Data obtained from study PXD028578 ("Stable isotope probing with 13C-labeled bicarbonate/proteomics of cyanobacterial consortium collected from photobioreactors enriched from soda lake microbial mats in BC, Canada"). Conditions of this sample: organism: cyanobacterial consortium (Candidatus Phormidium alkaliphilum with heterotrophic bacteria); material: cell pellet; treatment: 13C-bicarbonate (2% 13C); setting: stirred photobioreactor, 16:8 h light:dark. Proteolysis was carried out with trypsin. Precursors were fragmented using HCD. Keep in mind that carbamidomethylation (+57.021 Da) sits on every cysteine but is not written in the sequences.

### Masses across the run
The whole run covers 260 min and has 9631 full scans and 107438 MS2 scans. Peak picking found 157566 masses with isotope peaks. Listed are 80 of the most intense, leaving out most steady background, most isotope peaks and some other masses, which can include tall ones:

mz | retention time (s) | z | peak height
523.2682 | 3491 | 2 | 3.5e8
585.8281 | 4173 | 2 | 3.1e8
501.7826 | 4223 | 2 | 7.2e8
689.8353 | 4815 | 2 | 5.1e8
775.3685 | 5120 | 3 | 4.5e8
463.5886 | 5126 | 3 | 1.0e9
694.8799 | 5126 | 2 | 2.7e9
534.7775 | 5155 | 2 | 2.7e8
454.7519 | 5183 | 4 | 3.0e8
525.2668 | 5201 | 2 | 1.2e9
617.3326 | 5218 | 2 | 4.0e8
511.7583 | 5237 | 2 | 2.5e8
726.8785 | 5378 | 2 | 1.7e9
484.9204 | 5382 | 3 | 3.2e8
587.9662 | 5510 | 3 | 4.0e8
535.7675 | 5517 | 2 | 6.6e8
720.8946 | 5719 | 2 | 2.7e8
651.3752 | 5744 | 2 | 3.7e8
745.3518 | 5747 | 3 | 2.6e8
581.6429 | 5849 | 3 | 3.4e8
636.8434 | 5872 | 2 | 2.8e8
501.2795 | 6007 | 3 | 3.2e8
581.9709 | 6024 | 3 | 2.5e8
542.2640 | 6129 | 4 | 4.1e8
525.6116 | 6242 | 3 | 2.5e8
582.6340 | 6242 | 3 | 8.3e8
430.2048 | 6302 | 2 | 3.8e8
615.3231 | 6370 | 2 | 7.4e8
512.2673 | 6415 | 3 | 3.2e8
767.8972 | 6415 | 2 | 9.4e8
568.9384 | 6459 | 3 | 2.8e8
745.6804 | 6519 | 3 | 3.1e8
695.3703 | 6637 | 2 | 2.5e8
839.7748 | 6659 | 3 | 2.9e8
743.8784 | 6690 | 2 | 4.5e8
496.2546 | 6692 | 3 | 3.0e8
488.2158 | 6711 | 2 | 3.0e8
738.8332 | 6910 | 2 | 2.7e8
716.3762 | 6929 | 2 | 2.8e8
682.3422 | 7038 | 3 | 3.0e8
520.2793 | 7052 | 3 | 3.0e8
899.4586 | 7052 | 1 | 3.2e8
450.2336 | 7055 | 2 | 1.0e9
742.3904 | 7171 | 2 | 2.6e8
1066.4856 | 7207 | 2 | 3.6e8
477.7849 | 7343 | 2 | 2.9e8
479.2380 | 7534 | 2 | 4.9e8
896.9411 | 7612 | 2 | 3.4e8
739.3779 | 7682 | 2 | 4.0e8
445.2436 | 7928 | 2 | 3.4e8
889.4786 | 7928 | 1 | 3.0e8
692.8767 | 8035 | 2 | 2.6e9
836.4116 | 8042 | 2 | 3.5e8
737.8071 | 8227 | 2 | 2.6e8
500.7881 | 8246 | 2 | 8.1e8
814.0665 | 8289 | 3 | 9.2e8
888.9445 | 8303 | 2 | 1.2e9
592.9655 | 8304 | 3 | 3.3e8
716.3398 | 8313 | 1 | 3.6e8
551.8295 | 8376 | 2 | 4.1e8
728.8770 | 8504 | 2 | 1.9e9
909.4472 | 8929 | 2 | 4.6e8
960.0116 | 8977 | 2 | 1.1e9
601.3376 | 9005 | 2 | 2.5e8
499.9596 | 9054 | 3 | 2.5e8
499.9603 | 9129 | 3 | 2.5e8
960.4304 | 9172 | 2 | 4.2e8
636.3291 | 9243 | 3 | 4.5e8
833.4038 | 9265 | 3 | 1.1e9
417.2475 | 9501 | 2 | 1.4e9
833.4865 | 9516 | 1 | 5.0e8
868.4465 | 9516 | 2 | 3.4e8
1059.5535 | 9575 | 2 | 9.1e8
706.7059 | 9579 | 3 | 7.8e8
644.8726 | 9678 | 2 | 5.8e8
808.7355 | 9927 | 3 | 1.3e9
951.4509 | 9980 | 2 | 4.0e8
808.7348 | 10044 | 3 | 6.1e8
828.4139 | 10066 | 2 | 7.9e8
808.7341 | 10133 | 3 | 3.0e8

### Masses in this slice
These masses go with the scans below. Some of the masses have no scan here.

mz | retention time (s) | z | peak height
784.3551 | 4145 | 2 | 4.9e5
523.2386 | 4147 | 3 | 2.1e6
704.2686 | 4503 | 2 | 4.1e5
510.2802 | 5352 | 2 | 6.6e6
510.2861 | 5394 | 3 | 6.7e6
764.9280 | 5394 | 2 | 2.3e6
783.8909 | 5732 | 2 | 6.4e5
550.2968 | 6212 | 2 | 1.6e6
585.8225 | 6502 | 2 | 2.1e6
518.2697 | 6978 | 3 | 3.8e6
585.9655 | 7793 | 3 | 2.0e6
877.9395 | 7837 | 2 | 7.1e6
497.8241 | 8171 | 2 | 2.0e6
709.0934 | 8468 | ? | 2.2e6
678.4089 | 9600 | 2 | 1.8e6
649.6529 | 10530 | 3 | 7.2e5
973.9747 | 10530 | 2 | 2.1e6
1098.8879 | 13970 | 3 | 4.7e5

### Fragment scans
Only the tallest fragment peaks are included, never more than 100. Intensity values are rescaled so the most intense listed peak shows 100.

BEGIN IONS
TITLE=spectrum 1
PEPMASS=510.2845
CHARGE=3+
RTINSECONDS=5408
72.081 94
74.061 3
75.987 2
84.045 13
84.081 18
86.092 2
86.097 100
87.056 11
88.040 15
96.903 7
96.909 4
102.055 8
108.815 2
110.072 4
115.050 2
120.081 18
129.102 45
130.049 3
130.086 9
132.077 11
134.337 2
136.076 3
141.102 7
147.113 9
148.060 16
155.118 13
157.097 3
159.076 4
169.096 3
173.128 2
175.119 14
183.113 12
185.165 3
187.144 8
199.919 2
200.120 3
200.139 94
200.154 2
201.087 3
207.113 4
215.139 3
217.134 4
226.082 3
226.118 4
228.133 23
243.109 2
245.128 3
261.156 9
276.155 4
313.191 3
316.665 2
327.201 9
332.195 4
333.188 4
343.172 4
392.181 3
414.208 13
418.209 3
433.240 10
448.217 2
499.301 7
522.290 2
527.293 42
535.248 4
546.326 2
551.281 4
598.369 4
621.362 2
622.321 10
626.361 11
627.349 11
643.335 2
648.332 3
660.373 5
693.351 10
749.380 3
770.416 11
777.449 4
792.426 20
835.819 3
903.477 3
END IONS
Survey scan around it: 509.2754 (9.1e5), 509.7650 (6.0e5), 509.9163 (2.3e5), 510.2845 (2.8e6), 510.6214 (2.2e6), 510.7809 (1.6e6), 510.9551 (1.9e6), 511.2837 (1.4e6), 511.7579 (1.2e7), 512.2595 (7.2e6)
Proposed peptide: RADALVSGVNITANK (0.99)
Ion assignments: 72.08 V immonium | 74.06 y1^2+ | 84.08 K-NH3 immonium | 86.10 L/I immonium | 87.06 N immonium | 88.04 D immonium | 129.10 y1-H2O | 130.09 y1-NH3 | 147.11 y1 | 200.15 a2 | 261.16 y2 | 327.20 int(VNI) | 332.20 y3 | 343.17 b3 | 414.21 b4 | 433.24 y4 | 499.30 a5 | 527.29 b5 | 546.33 y5 | 598.37 a6 | 626.36 b6 | 643.34 y6-NH3 | 660.37 y6 | 770.42 b8 | 903.48 y9

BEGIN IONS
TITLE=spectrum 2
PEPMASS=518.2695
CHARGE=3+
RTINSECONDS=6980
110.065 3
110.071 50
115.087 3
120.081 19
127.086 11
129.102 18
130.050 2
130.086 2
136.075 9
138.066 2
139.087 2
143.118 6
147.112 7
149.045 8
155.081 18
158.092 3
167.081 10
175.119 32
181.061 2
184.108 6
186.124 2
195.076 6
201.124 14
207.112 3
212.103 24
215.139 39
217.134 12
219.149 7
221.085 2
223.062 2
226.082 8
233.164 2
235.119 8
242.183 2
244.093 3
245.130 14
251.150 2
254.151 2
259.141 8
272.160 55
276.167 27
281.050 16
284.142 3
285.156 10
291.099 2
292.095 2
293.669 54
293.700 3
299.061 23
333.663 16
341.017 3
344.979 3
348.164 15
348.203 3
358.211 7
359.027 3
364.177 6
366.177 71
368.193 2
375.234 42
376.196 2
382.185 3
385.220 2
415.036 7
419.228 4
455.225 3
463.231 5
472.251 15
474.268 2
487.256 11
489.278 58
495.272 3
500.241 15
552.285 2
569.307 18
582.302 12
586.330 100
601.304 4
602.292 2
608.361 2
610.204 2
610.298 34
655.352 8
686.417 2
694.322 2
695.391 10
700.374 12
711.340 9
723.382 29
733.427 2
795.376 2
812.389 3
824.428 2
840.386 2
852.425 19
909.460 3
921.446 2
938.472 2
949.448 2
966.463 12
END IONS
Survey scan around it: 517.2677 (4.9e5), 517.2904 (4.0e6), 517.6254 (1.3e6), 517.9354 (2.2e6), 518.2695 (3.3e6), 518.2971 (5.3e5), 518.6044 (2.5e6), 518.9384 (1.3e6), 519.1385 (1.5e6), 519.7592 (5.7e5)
Proposed peptide: no reliable match

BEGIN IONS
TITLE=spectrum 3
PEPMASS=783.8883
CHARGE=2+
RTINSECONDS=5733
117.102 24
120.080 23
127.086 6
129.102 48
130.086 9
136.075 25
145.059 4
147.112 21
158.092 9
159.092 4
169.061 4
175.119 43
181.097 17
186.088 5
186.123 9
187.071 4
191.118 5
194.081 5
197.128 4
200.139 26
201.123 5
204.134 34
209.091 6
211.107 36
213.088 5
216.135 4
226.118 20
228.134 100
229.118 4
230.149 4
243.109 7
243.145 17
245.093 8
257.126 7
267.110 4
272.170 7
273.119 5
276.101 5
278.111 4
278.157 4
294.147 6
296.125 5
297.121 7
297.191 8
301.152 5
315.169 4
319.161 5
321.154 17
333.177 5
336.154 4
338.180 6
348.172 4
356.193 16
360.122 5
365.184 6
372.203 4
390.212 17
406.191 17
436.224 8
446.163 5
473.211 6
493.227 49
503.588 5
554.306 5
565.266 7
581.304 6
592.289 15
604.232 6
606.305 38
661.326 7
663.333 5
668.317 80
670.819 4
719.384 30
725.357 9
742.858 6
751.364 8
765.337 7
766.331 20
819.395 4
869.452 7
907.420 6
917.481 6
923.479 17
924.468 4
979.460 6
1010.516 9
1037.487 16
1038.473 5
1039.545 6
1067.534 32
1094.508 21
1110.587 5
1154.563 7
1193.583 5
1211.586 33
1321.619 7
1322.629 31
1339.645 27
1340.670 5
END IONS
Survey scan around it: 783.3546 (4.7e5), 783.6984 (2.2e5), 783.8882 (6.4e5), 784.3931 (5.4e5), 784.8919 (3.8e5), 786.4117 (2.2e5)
Proposed peptide: VQQGSGSGFILSSDGK (0.99)
Ion assignments: 120.08 F immonium | 129.10 y1-H2O | 130.09 y1-NH3 | 145.06 int(GS) | 147.11 y1 | 158.09 int(QG-CO) | 186.09 int(QG) | 186.12 y2-H2O | 200.14 a2 | 201.12 int(LS) | 204.13 y2 | 211.11 b2-NH3 | 228.13 b2 | 257.13 int(QQ) | 273.12 int(QGS) | 301.15 y3-H2O | 319.16 y3 | 338.18 b3-H2O | 356.19 b3 | 406.19 y4 | 493.23 y5 | 606.31 y6 | 661.33 y14-H2O^2+ | 719.38 y7 | 725.36 y15-H2O^2+ | 923.48 y9 | 1010.52 y10 | 1067.53 y11 | 1154.56 y12 | 1193.58 y13-H2O | 1211.59 y13 | 1321.62 y14-H2O | 1322.63 y14-NH3 | 1339.65 y14

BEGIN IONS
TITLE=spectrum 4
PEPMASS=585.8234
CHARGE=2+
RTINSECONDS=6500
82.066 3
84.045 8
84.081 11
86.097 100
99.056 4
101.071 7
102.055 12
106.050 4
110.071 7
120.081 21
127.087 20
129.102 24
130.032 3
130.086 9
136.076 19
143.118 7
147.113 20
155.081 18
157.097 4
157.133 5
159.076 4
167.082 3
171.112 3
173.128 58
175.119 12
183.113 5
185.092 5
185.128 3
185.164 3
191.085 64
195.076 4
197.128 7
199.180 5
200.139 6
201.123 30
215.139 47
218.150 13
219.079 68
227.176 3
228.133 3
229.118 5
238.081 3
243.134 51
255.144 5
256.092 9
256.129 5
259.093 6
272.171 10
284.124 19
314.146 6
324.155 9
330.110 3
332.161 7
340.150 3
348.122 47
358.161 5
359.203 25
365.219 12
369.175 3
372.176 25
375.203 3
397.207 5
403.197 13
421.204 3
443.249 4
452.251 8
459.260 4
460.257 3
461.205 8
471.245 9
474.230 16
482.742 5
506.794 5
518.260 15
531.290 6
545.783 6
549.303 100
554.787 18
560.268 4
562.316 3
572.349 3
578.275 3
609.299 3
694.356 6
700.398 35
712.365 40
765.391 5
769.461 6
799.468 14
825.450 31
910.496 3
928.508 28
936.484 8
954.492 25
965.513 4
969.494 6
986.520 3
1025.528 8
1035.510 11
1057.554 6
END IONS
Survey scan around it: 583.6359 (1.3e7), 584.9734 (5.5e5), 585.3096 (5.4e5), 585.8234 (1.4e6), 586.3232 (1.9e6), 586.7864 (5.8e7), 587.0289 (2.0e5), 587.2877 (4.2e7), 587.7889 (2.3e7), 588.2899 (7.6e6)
Proposed peptide: IEEVILDSPR (0.99)
Ion assignments: 84.05 E-H2O immonium | 86.10 L/I immonium | 102.06 E immonium | 175.12 y1 | 215.14 a2 | 243.13 b2 | 255.14 y2-NH3 | 272.17 y2 | 340.15 int(EEV-H2O) | 358.16 int(EEV) | 359.20 y3 | 372.18 b3 | 443.25 a4 | 471.25 b4 | 474.23 y4 | 700.40 y6 | 799.47 y7 | 910.50 y8-H2O | 928.51 y8 | 1057.55 y9
Probable co-eluting peptide: M(+15.99)AELYPSFAK [z=2] - 147.11 y1 | 218.15 y2 | 219.08 b2 | 348.12 b3 | 365.22 y3 | 452.25 y4 | 461.21 b4 | 549.30 y5 | 712.37 y6 | 825.45 y7 | 954.49 y8 | 1025.53 y9

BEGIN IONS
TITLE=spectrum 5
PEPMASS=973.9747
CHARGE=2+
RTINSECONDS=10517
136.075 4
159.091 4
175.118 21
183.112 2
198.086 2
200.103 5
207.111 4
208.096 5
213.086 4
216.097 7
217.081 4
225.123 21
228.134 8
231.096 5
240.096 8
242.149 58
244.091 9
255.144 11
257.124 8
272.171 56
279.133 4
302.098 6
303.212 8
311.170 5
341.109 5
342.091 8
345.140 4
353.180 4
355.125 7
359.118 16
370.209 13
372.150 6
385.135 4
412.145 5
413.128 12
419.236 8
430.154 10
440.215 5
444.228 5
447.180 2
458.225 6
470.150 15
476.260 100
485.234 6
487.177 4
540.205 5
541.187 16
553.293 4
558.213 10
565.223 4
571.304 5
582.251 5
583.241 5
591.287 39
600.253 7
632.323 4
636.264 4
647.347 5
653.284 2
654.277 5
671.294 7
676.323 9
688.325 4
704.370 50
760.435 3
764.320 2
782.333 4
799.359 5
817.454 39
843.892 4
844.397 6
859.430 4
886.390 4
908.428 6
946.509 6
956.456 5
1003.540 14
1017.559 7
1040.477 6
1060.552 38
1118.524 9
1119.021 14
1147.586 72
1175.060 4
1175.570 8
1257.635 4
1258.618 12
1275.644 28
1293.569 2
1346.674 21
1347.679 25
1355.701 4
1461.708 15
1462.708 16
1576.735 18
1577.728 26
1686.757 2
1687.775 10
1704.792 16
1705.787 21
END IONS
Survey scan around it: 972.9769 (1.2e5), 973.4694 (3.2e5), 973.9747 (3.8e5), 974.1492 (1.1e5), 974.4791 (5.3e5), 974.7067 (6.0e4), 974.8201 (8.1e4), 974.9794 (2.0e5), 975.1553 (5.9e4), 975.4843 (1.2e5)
Proposed peptide: LQEDDAQSGWILDGFPR (0.90)
Ion assignments: 159.09 W immonium | 175.12 y1 | 198.09 int(QS-H2O) | 200.10 int(AQ) | 216.10 int(QS) | 225.12 b2-NH3 | 242.15 b2 | 255.14 y2-NH3 | 272.17 y2 | 302.10 int(DDA) | 353.18 b3-H2O | 419.24 y3 | 430.15 int(DDAQ) | 476.26 y4 | 591.29 y5 | 654.28 b6-H2O | 704.37 y6 | 782.33 b7-H2O | 817.45 y7 | 1003.54 y8 | 1060.55 y9 | 1147.59 y10 | 1257.64 y11-H2O | 1258.62 y11-NH3 | 1275.64 y11 | 1346.67 y12 | 1347.68 y12 iso1 | 1461.71 y13 | 1462.71 y13 iso1 | 1576.74 y14 | 1577.73 y14 iso1 | 1687.78 y15-H2O | 1705.79 y15

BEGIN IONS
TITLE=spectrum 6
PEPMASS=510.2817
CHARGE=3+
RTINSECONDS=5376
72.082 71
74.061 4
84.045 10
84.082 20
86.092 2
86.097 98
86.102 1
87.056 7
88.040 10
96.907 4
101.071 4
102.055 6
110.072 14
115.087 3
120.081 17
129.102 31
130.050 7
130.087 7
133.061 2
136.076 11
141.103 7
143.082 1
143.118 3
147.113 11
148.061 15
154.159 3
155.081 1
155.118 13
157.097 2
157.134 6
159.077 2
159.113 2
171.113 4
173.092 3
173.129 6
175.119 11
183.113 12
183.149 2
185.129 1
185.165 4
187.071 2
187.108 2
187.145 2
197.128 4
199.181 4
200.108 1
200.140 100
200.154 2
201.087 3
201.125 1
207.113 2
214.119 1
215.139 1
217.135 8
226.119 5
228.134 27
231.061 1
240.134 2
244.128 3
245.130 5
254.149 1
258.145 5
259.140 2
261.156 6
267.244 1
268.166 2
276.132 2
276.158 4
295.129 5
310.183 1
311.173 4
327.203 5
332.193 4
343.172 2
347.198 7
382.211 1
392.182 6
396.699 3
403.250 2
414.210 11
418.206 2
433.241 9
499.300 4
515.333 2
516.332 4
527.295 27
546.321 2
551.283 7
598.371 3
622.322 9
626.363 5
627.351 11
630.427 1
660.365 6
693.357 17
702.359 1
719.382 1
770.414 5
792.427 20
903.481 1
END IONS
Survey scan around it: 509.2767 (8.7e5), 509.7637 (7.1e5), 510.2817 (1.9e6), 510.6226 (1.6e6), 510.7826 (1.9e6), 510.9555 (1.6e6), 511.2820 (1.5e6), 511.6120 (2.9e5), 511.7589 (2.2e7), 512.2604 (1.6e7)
The same precursor as scan 1. Recurring here: scan 1's y1, y1^2+, y2, y3, y4, y5, y6 and y9.
Proposed peptide: RADALVSGVNITANK (0.90)
Ion assignments: 72.08 V immonium | 74.06 y1^2+ | 84.08 K-NH3 immonium | 86.10 L/I immonium | 87.06 N immonium | 88.04 D immonium | 129.10 y1-H2O | 130.09 y1-NH3 | 147.11 y1 | 200.15 a2 | 244.13 y2-NH3 | 261.16 y2 | 332.19 y3 | 343.17 b3 | 414.21 b4 | 433.24 y4 | 499.30 a5 | 527.30 b5 | 546.32 y5 | 598.37 a6 | 626.36 b6 | 660.37 y6 | 770.41 b8 | 903.48 y9
Probable co-eluting peptide: NIVAAGFAEK [z=2] - 228.13 b2 | 276.16 y2 | 327.20 b3 | 551.28 y5 | 622.32 y6 | 693.36 y7 | 792.43 y8

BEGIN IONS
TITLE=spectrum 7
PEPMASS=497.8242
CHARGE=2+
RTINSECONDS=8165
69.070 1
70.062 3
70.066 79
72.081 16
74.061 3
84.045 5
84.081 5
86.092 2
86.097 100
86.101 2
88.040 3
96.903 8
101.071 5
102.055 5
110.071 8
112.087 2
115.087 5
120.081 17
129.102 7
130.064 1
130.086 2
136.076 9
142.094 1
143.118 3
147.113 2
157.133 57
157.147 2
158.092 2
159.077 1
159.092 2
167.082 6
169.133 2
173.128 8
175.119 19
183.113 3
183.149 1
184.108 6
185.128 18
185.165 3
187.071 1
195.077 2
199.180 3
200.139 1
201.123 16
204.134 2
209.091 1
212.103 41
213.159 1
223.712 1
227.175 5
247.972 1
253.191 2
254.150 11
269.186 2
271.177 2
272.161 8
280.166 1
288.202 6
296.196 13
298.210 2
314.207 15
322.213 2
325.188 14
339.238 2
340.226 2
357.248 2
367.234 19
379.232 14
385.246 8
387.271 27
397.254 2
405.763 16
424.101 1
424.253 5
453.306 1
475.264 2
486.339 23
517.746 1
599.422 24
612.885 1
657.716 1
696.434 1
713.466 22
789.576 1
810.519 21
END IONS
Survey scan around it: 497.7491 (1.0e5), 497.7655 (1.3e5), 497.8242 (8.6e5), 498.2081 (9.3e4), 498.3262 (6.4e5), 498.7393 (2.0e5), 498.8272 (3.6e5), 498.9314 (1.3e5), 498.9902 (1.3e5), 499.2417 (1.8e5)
Proposed peptide: AIPNLVVIR (0.99)
Ion assignments: 70.07 P immonium | 72.08 V immonium | 86.10 L/I immonium | 112.09 R-NH3 immonium | 157.13 a2 | 158.09 y1-NH3 | 175.12 y1 | 184.11 int(PN-CO) | 185.13 b2 | 185.17 int(LV-CO) | 212.10 int(PN) | 213.16 int(LV) | 271.18 y2-NH3 | 288.20 y2 | 325.19 int(IPN) | 387.27 y3 | 397.25 y7-NH3^2+ | 405.76 y7^2+ | 424.25 int(PNLV) | 486.34 y4 | 599.42 y5 | 696.43 y6-NH3 | 713.47 y6 | 810.52 y7

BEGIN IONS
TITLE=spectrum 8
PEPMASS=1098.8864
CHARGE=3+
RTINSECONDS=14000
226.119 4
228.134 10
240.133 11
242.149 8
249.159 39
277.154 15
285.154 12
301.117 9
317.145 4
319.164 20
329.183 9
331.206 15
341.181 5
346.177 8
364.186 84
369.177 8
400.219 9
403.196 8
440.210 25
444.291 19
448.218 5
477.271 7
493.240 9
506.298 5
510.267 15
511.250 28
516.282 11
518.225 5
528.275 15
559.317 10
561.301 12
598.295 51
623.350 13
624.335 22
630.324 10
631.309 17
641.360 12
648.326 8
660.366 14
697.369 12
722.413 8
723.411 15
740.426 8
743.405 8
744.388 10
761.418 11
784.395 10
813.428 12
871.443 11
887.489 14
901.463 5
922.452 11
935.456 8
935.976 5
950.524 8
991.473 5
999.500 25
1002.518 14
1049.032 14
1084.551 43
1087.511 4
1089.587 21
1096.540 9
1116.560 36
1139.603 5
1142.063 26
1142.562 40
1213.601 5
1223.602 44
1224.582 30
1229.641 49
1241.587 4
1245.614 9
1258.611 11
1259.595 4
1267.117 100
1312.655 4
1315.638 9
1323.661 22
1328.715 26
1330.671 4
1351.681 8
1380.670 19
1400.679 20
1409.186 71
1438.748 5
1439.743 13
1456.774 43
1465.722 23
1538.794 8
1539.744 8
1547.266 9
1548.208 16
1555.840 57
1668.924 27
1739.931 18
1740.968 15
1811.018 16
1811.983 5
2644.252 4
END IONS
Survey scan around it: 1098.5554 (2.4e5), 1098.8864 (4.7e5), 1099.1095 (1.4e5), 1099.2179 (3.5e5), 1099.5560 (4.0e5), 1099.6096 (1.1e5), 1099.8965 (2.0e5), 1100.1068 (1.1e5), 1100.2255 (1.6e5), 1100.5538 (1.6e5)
Proposed peptide: no confident match

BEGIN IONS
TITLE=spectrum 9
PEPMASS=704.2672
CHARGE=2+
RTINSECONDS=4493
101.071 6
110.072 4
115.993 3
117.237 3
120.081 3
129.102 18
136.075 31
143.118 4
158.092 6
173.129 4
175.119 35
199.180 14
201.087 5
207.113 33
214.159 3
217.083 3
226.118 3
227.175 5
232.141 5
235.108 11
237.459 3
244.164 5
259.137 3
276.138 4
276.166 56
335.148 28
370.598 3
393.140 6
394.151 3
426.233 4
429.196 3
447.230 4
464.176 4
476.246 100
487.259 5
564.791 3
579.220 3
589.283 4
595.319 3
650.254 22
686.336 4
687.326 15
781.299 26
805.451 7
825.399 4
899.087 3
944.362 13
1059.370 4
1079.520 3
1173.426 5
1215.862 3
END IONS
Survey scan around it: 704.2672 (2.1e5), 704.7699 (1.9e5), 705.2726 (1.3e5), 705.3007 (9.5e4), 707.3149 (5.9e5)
Proposed peptide: AYNDYMAEDCR (0.99)
Ion assignments: 136.08 Y immonium | 158.09 y1-NH3 | 175.12 y1 | 201.09 int(AE) | 207.11 a2 | 235.11 b2 | 335.15 y2 | 393.14 int(YND) | 464.18 b4 | 579.22 y4 | 650.25 y5 | 781.30 y6 | 944.36 y7 | 1059.37 y8 | 1173.43 y9

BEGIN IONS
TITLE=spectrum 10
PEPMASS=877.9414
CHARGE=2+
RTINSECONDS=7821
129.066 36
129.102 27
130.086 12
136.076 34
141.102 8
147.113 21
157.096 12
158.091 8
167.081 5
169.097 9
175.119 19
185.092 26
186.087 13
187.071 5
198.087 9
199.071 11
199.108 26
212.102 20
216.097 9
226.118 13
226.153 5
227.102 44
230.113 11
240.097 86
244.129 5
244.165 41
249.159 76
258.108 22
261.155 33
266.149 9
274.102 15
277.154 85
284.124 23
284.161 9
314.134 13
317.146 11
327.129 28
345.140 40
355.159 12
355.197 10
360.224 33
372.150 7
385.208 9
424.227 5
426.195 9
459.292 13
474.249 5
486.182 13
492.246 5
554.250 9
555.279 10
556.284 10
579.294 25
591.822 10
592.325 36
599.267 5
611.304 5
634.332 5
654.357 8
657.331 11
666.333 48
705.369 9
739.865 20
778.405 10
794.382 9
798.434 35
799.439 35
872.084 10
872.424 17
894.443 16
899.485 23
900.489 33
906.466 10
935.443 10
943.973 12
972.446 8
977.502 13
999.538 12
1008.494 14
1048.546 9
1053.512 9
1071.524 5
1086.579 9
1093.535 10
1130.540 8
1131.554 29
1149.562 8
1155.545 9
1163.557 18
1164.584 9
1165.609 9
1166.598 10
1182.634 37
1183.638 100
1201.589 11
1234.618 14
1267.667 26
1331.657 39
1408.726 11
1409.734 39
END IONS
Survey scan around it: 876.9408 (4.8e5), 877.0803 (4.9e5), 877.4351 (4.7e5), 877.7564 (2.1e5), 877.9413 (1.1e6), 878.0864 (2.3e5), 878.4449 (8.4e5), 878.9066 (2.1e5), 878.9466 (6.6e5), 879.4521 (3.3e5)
Proposed peptide: LYFPADASQMTAVVNK (0.99)
Ion assignments: 129.10 y1-H2O | 130.09 y1-NH3 | 136.08 Y immonium | 147.11 y1 | 244.13 y2-NH3 | 249.16 a2 | 258.11 int(ADA) | 261.16 y2 | 274.10 int(DAS) | 277.15 b2 | 284.12 int(PAD) | 345.14 int(ADAS) | 355.16 int(PADA) | 360.22 y3 | 424.23 b3 | 459.29 y4 | 657.33 y13-H2O^2+ | 666.33 y13^2+ | 739.87 y14^2+ | 977.50 y9 | 1048.55 y10 | 1163.56 y11 | 1234.62 y12 | 1331.66 y13

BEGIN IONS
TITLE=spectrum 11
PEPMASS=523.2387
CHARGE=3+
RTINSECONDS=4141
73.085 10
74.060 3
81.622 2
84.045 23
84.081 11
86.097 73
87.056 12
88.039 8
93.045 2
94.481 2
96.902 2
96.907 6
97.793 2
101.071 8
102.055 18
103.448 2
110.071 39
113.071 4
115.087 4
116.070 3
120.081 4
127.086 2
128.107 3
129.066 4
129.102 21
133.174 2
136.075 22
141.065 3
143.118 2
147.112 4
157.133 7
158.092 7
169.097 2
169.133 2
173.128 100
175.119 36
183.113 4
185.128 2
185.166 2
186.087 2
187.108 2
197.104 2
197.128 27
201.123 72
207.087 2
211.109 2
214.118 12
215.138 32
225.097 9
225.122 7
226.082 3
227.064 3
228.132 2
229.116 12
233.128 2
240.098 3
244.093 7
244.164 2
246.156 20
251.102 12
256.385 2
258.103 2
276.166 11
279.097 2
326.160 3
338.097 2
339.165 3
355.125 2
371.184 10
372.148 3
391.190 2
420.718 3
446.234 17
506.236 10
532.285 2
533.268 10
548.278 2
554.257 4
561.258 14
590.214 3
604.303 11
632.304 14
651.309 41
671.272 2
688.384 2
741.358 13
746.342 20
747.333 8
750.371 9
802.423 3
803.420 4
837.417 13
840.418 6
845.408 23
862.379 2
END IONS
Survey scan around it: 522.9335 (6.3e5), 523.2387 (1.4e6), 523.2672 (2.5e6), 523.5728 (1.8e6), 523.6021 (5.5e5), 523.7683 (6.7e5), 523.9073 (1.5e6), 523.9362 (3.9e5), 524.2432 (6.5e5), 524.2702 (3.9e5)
Proposed peptide: VEDYSHSVPYSER (0.90)
Ion assignments: 84.05 E-H2O immonium | 88.04 D immonium | 102.06 E immonium | 110.07 H immonium | 136.08 Y immonium | 158.09 y1-NH3 | 175.12 y1 | 201.12 a2 | 211.11 b2-H2O | 229.12 b2 | 326.16 y5^2+ | 391.19 y3 | 554.26 y4 | 651.31 y5 | 750.37 y6 | 837.42 y7
Probable co-eluting peptide: SIVNADAEAR [z=2] - 246.16 y2 | 446.23 y4 | 561.26 y5 | 746.34 y7 | 845.41 y8

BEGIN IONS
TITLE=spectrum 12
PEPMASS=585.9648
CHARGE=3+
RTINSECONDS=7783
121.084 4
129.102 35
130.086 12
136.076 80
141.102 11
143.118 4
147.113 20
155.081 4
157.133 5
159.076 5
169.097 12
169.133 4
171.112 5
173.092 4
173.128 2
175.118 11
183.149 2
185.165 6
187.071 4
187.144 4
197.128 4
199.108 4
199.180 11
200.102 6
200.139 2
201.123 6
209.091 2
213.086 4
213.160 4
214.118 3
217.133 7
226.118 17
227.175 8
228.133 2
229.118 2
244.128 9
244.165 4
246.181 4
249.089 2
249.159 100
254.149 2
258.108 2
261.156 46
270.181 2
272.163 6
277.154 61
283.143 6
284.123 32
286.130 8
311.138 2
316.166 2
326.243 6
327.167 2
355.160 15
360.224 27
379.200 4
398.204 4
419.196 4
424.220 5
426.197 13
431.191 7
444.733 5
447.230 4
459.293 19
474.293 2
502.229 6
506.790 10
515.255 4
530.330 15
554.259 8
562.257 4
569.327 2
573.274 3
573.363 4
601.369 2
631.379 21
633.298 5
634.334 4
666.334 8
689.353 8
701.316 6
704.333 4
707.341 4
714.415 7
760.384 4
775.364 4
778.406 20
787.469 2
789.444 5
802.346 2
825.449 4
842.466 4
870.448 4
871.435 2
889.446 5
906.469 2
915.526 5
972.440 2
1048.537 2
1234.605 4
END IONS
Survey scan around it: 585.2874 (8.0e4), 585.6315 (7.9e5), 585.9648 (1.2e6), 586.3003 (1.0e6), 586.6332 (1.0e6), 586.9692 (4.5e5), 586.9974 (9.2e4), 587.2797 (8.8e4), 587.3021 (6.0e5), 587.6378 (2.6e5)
Proposed peptide: LYFPADASQMTAVVNK via the M+1 peak (0.99)
Ion assignments: 129.10 y1-H2O | 130.09 y1-NH3 | 136.08 Y immonium | 141.10 int(PA-CO) | 143.12 int(AV-CO) | 147.11 y1 | 155.08 int(TA-H2O) | 159.08 int(AS) | 169.10 int(PA) | 171.11 int(AV) | 173.09 int(TA) | 187.07 int(AD) | 214.12 int(VN) | 244.13 y2-NH3 | 249.16 a2 | 254.15 int(TAV-H2O) | 258.11 int(ADA) | 261.16 y2 | 270.18 int(AVV) | 272.16 int(TAV) | 277.15 b2 | 283.14 int(YF-CO) | 284.12 int(PAD) | 311.14 int(YF) | 316.17 int(FPA) | 355.16 int(PADA) | 360.22 y3 | 424.22 b3 | 431.19 int(FPAD) | 459.29 y4 | 530.33 y5 | 631.38 y6 | 666.33 y13^2+ | 707.34 b6 | 1048.54 y10 | 1234.61 y12

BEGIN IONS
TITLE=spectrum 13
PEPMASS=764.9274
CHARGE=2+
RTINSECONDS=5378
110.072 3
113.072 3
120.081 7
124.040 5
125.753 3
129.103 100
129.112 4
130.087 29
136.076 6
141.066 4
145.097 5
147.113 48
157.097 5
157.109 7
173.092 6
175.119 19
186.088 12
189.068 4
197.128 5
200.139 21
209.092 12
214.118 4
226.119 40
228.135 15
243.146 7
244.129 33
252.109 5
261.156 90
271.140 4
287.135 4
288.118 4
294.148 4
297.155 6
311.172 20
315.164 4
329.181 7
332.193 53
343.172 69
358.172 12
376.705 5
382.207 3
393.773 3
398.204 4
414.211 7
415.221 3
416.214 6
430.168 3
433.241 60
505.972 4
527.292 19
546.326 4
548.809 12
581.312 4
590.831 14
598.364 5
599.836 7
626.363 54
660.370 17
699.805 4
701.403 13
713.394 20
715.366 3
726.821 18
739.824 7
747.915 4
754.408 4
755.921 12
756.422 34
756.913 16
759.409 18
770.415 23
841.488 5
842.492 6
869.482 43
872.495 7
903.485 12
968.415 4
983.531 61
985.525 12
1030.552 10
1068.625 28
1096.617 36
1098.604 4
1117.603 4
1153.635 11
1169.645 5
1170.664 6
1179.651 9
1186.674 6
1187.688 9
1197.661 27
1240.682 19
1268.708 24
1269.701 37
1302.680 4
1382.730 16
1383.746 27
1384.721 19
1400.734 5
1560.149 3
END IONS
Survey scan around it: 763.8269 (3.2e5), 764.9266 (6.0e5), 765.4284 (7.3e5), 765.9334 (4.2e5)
Same neutral mass as scan 1, in a different charge state and at about the same time. Shared peaks include scan 1's b8, y1, y2, y3, y4, y5, y6 and y9.
Proposed peptide: RADALVSGVNITANK (0.99)
Ion assignments: 129.10 y1-H2O | 129.11 a1 | 130.09 y1-NH3 | 145.10 int(TA-CO) | 147.11 y1 | 157.10 int(GV) | 173.09 int(TA) | 186.09 int(AN) | 200.14 int(NI-CO) | 214.12 int(VN) | 228.14 int(NI) | 243.15 y2-H2O | 244.13 y2-NH3 | 261.16 y2 | 271.14 int(GVN) | 287.14 int(TAN) | 311.17 int(NIT-H2O) | 315.16 y3-NH3 | 329.18 int(NIT) | 332.19 y3 | 343.17 b3 | 358.17 int(SGVN) | 376.71 b8-H2O^2+ | 414.21 b4 | 416.21 y4-NH3 | 433.24 y4 | 527.29 b5 | 546.33 y5 | 548.81 b11^2+ | 598.36 a6 | 626.36 b6 | 660.37 y6 | 713.39 b7 | 755.92 prec-H2O^2+ | 756.42 prec-NH3^2+ | 770.42 b8 | 841.49 a9 | 869.48 b9 | 903.49 y9 | 983.53 b10 | 985.53 y10-NH3 | 1096.62 b11 | 1098.60 y11-NH3 | 1169.65 y12-NH3 | 1179.65 b12-H2O | 1186.67 y12 | 1197.66 b12 | 1268.71 b13 | 1269.70 b13 iso1 | 1382.73 b14

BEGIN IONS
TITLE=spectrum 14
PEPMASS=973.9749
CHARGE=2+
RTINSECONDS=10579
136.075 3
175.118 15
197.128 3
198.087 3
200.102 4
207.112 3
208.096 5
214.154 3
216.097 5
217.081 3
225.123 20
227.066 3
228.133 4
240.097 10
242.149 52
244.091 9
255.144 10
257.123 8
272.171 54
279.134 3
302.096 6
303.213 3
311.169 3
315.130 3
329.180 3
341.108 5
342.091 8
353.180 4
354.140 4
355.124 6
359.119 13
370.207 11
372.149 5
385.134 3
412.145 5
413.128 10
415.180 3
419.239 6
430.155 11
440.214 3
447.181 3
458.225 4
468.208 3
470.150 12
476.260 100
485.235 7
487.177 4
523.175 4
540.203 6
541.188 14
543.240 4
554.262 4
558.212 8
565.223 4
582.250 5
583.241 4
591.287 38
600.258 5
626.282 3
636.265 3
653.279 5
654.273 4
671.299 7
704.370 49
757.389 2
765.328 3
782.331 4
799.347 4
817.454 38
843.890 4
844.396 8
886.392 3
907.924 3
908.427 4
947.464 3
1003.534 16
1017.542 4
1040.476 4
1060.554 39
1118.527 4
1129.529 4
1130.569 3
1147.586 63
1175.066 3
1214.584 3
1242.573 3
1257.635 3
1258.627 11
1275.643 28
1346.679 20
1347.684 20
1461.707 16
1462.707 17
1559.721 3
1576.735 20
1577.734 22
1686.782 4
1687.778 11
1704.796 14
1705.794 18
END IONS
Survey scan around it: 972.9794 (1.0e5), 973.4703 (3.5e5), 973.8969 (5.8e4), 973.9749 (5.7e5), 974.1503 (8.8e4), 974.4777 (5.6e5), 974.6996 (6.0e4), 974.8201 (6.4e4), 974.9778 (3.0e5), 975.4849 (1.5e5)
Same precursor as scan 5. The peaks in common include scan 5's y7, y8, y9, y10, y11, y12, y13 and y14.
Proposed peptide: LQEDDAQSGWILDGFPR (0.90)
Ion assignments: 175.12 y1 | 198.09 int(QS-H2O) | 200.10 int(AQ) | 214.15 a2 | 216.10 int(QS) | 225.12 b2-NH3 | 242.15 b2 | 255.14 y2-NH3 | 272.17 y2 | 302.10 int(DDA) | 315.13 int(DAQ) | 353.18 b3-H2O | 419.24 y3 | 430.16 int(DDAQ) | 468.21 b4-H2O | 476.26 y4 | 591.29 y5 | 654.27 b6-H2O | 704.37 y6 | 782.33 b7-H2O | 817.45 y7 | 1003.53 y8 | 1060.55 y9 | 1130.57 y10-NH3 | 1147.59 y10 | 1257.64 y11-H2O | 1258.63 y11-NH3 | 1275.64 y11 | 1346.68 y12 | 1347.68 y12 iso1 | 1461.71 y13 | 1462.71 y13 iso1 | 1559.72 y14-NH3 | 1576.74 y14 | 1577.73 y14 iso1 | 1687.78 y15-H2O

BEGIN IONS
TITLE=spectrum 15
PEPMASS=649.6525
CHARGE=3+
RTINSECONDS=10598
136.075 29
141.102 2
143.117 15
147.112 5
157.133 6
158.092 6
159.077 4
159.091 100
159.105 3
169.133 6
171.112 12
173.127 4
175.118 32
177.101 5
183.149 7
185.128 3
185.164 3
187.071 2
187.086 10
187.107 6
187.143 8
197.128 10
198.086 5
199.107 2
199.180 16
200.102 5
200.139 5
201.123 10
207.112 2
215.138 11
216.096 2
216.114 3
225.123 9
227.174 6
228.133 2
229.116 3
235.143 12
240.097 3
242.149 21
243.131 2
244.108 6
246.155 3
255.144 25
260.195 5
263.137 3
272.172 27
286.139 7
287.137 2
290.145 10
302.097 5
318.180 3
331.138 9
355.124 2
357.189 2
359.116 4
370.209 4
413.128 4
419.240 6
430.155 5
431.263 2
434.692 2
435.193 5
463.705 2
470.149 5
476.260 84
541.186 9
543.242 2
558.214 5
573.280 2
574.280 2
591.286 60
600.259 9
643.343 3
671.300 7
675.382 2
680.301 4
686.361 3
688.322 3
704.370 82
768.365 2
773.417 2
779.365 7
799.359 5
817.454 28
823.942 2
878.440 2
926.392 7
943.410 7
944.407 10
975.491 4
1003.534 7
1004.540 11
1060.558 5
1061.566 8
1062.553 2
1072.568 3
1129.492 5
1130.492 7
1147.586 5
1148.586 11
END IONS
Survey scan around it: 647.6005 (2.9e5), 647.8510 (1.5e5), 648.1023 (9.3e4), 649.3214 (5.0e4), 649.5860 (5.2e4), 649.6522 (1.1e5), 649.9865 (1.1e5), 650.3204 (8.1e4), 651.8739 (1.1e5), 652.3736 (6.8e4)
The same neutral mass as scan 14, at another charge and at about the same time. Recurring here: scan 14's y3, y4, y5, y6, y7, y8, y9 and y10.
Proposed peptide: LQEDDAQSGWILDGFPR (0.90)
Ion assignments: 158.09 y1-NH3 | 159.08 int(DA-CO) | 159.09 W immonium | 175.12 y1 | 187.07 int(DA) | 198.09 int(QS-H2O) | 199.18 int(IL-CO) | 200.10 int(AQ) | 201.12 int(LD-CO) | 216.10 int(QS) | 216.11 int(GW-CO) | 225.12 b2-NH3 | 227.17 int(IL) | 229.12 int(LD) | 242.15 b2 | 244.11 int(GW) | 255.14 y2-NH3 | 272.17 y2 | 286.14 int(LDG) | 302.10 int(DDA) | 331.14 int(SGW) | 357.19 int(GWI) | 419.24 y3 | 430.16 int(DDAQ) | 476.26 y4 | 573.28 y5-H2O | 591.29 y5 | 686.36 y6-H2O | 704.37 y6 | 817.45 y7 | 1003.53 y8 | 1060.56 y9 | 1147.59 y10

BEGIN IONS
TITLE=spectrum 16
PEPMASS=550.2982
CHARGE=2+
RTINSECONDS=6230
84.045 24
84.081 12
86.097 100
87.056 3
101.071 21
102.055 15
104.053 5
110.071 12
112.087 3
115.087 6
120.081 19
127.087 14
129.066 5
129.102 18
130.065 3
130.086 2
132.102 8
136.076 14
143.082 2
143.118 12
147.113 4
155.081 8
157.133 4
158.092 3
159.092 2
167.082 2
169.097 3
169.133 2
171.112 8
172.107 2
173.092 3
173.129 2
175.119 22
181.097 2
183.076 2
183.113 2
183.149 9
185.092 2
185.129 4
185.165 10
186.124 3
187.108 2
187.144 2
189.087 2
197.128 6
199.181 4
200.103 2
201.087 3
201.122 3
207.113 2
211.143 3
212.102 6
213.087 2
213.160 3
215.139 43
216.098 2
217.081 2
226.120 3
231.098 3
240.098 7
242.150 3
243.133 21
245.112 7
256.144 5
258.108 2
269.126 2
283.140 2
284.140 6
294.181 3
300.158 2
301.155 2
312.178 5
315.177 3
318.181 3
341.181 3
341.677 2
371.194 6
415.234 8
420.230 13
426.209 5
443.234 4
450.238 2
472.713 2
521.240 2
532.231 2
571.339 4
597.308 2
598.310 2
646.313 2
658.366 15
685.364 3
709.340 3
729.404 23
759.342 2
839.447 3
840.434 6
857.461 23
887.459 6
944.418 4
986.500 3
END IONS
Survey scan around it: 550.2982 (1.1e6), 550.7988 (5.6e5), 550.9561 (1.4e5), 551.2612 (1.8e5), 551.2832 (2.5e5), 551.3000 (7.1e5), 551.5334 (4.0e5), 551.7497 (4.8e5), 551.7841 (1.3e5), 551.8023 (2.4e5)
Proposed peptide: LEQASRPWL (0.99)
Ion assignments: 84.05 E-H2O immonium | 86.10 L/I immonium | 101.07 Q immonium | 102.06 E immonium | 112.09 R-NH3 immonium | 132.10 y1 | 159.09 W immonium | 215.14 a2 | 243.13 b2 | 315.18 int(ASR) | 318.18 y2 | 371.19 b3 | 415.23 y3 | 420.23 y7-H2O^2+ | 443.23 int(QASR) | 571.34 y4 | 658.37 y5 | 685.36 b6 | 729.40 y6 | 839.45 y7-H2O | 840.43 y7-NH3 | 857.46 y7 | 986.50 y8

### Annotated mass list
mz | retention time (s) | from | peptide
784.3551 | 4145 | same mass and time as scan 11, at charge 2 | VEDYSHSVPYSER
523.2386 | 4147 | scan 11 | VEDYSHSVPYSER
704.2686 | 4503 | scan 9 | AYNDYMAEDCR
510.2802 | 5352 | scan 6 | RADALVSGVNITANK
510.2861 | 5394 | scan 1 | RADALVSGVNITANK
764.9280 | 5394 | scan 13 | RADALVSGVNITANK
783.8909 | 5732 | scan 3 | VQQGSGSGFILSSDGK
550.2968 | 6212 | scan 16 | LEQASRPWL
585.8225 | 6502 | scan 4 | IEEVILDSPR
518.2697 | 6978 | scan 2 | no label
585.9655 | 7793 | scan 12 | LYFPADASQMTAVVNK via the M+1 peak
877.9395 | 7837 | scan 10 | LYFPADASQMTAVVNK
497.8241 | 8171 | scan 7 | AIPNLVVIR
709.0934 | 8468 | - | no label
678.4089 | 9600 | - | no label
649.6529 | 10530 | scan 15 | LQEDDAQSGWILDGFPR
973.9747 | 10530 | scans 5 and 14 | LQEDDAQSGWILDGFPR
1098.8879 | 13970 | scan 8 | no label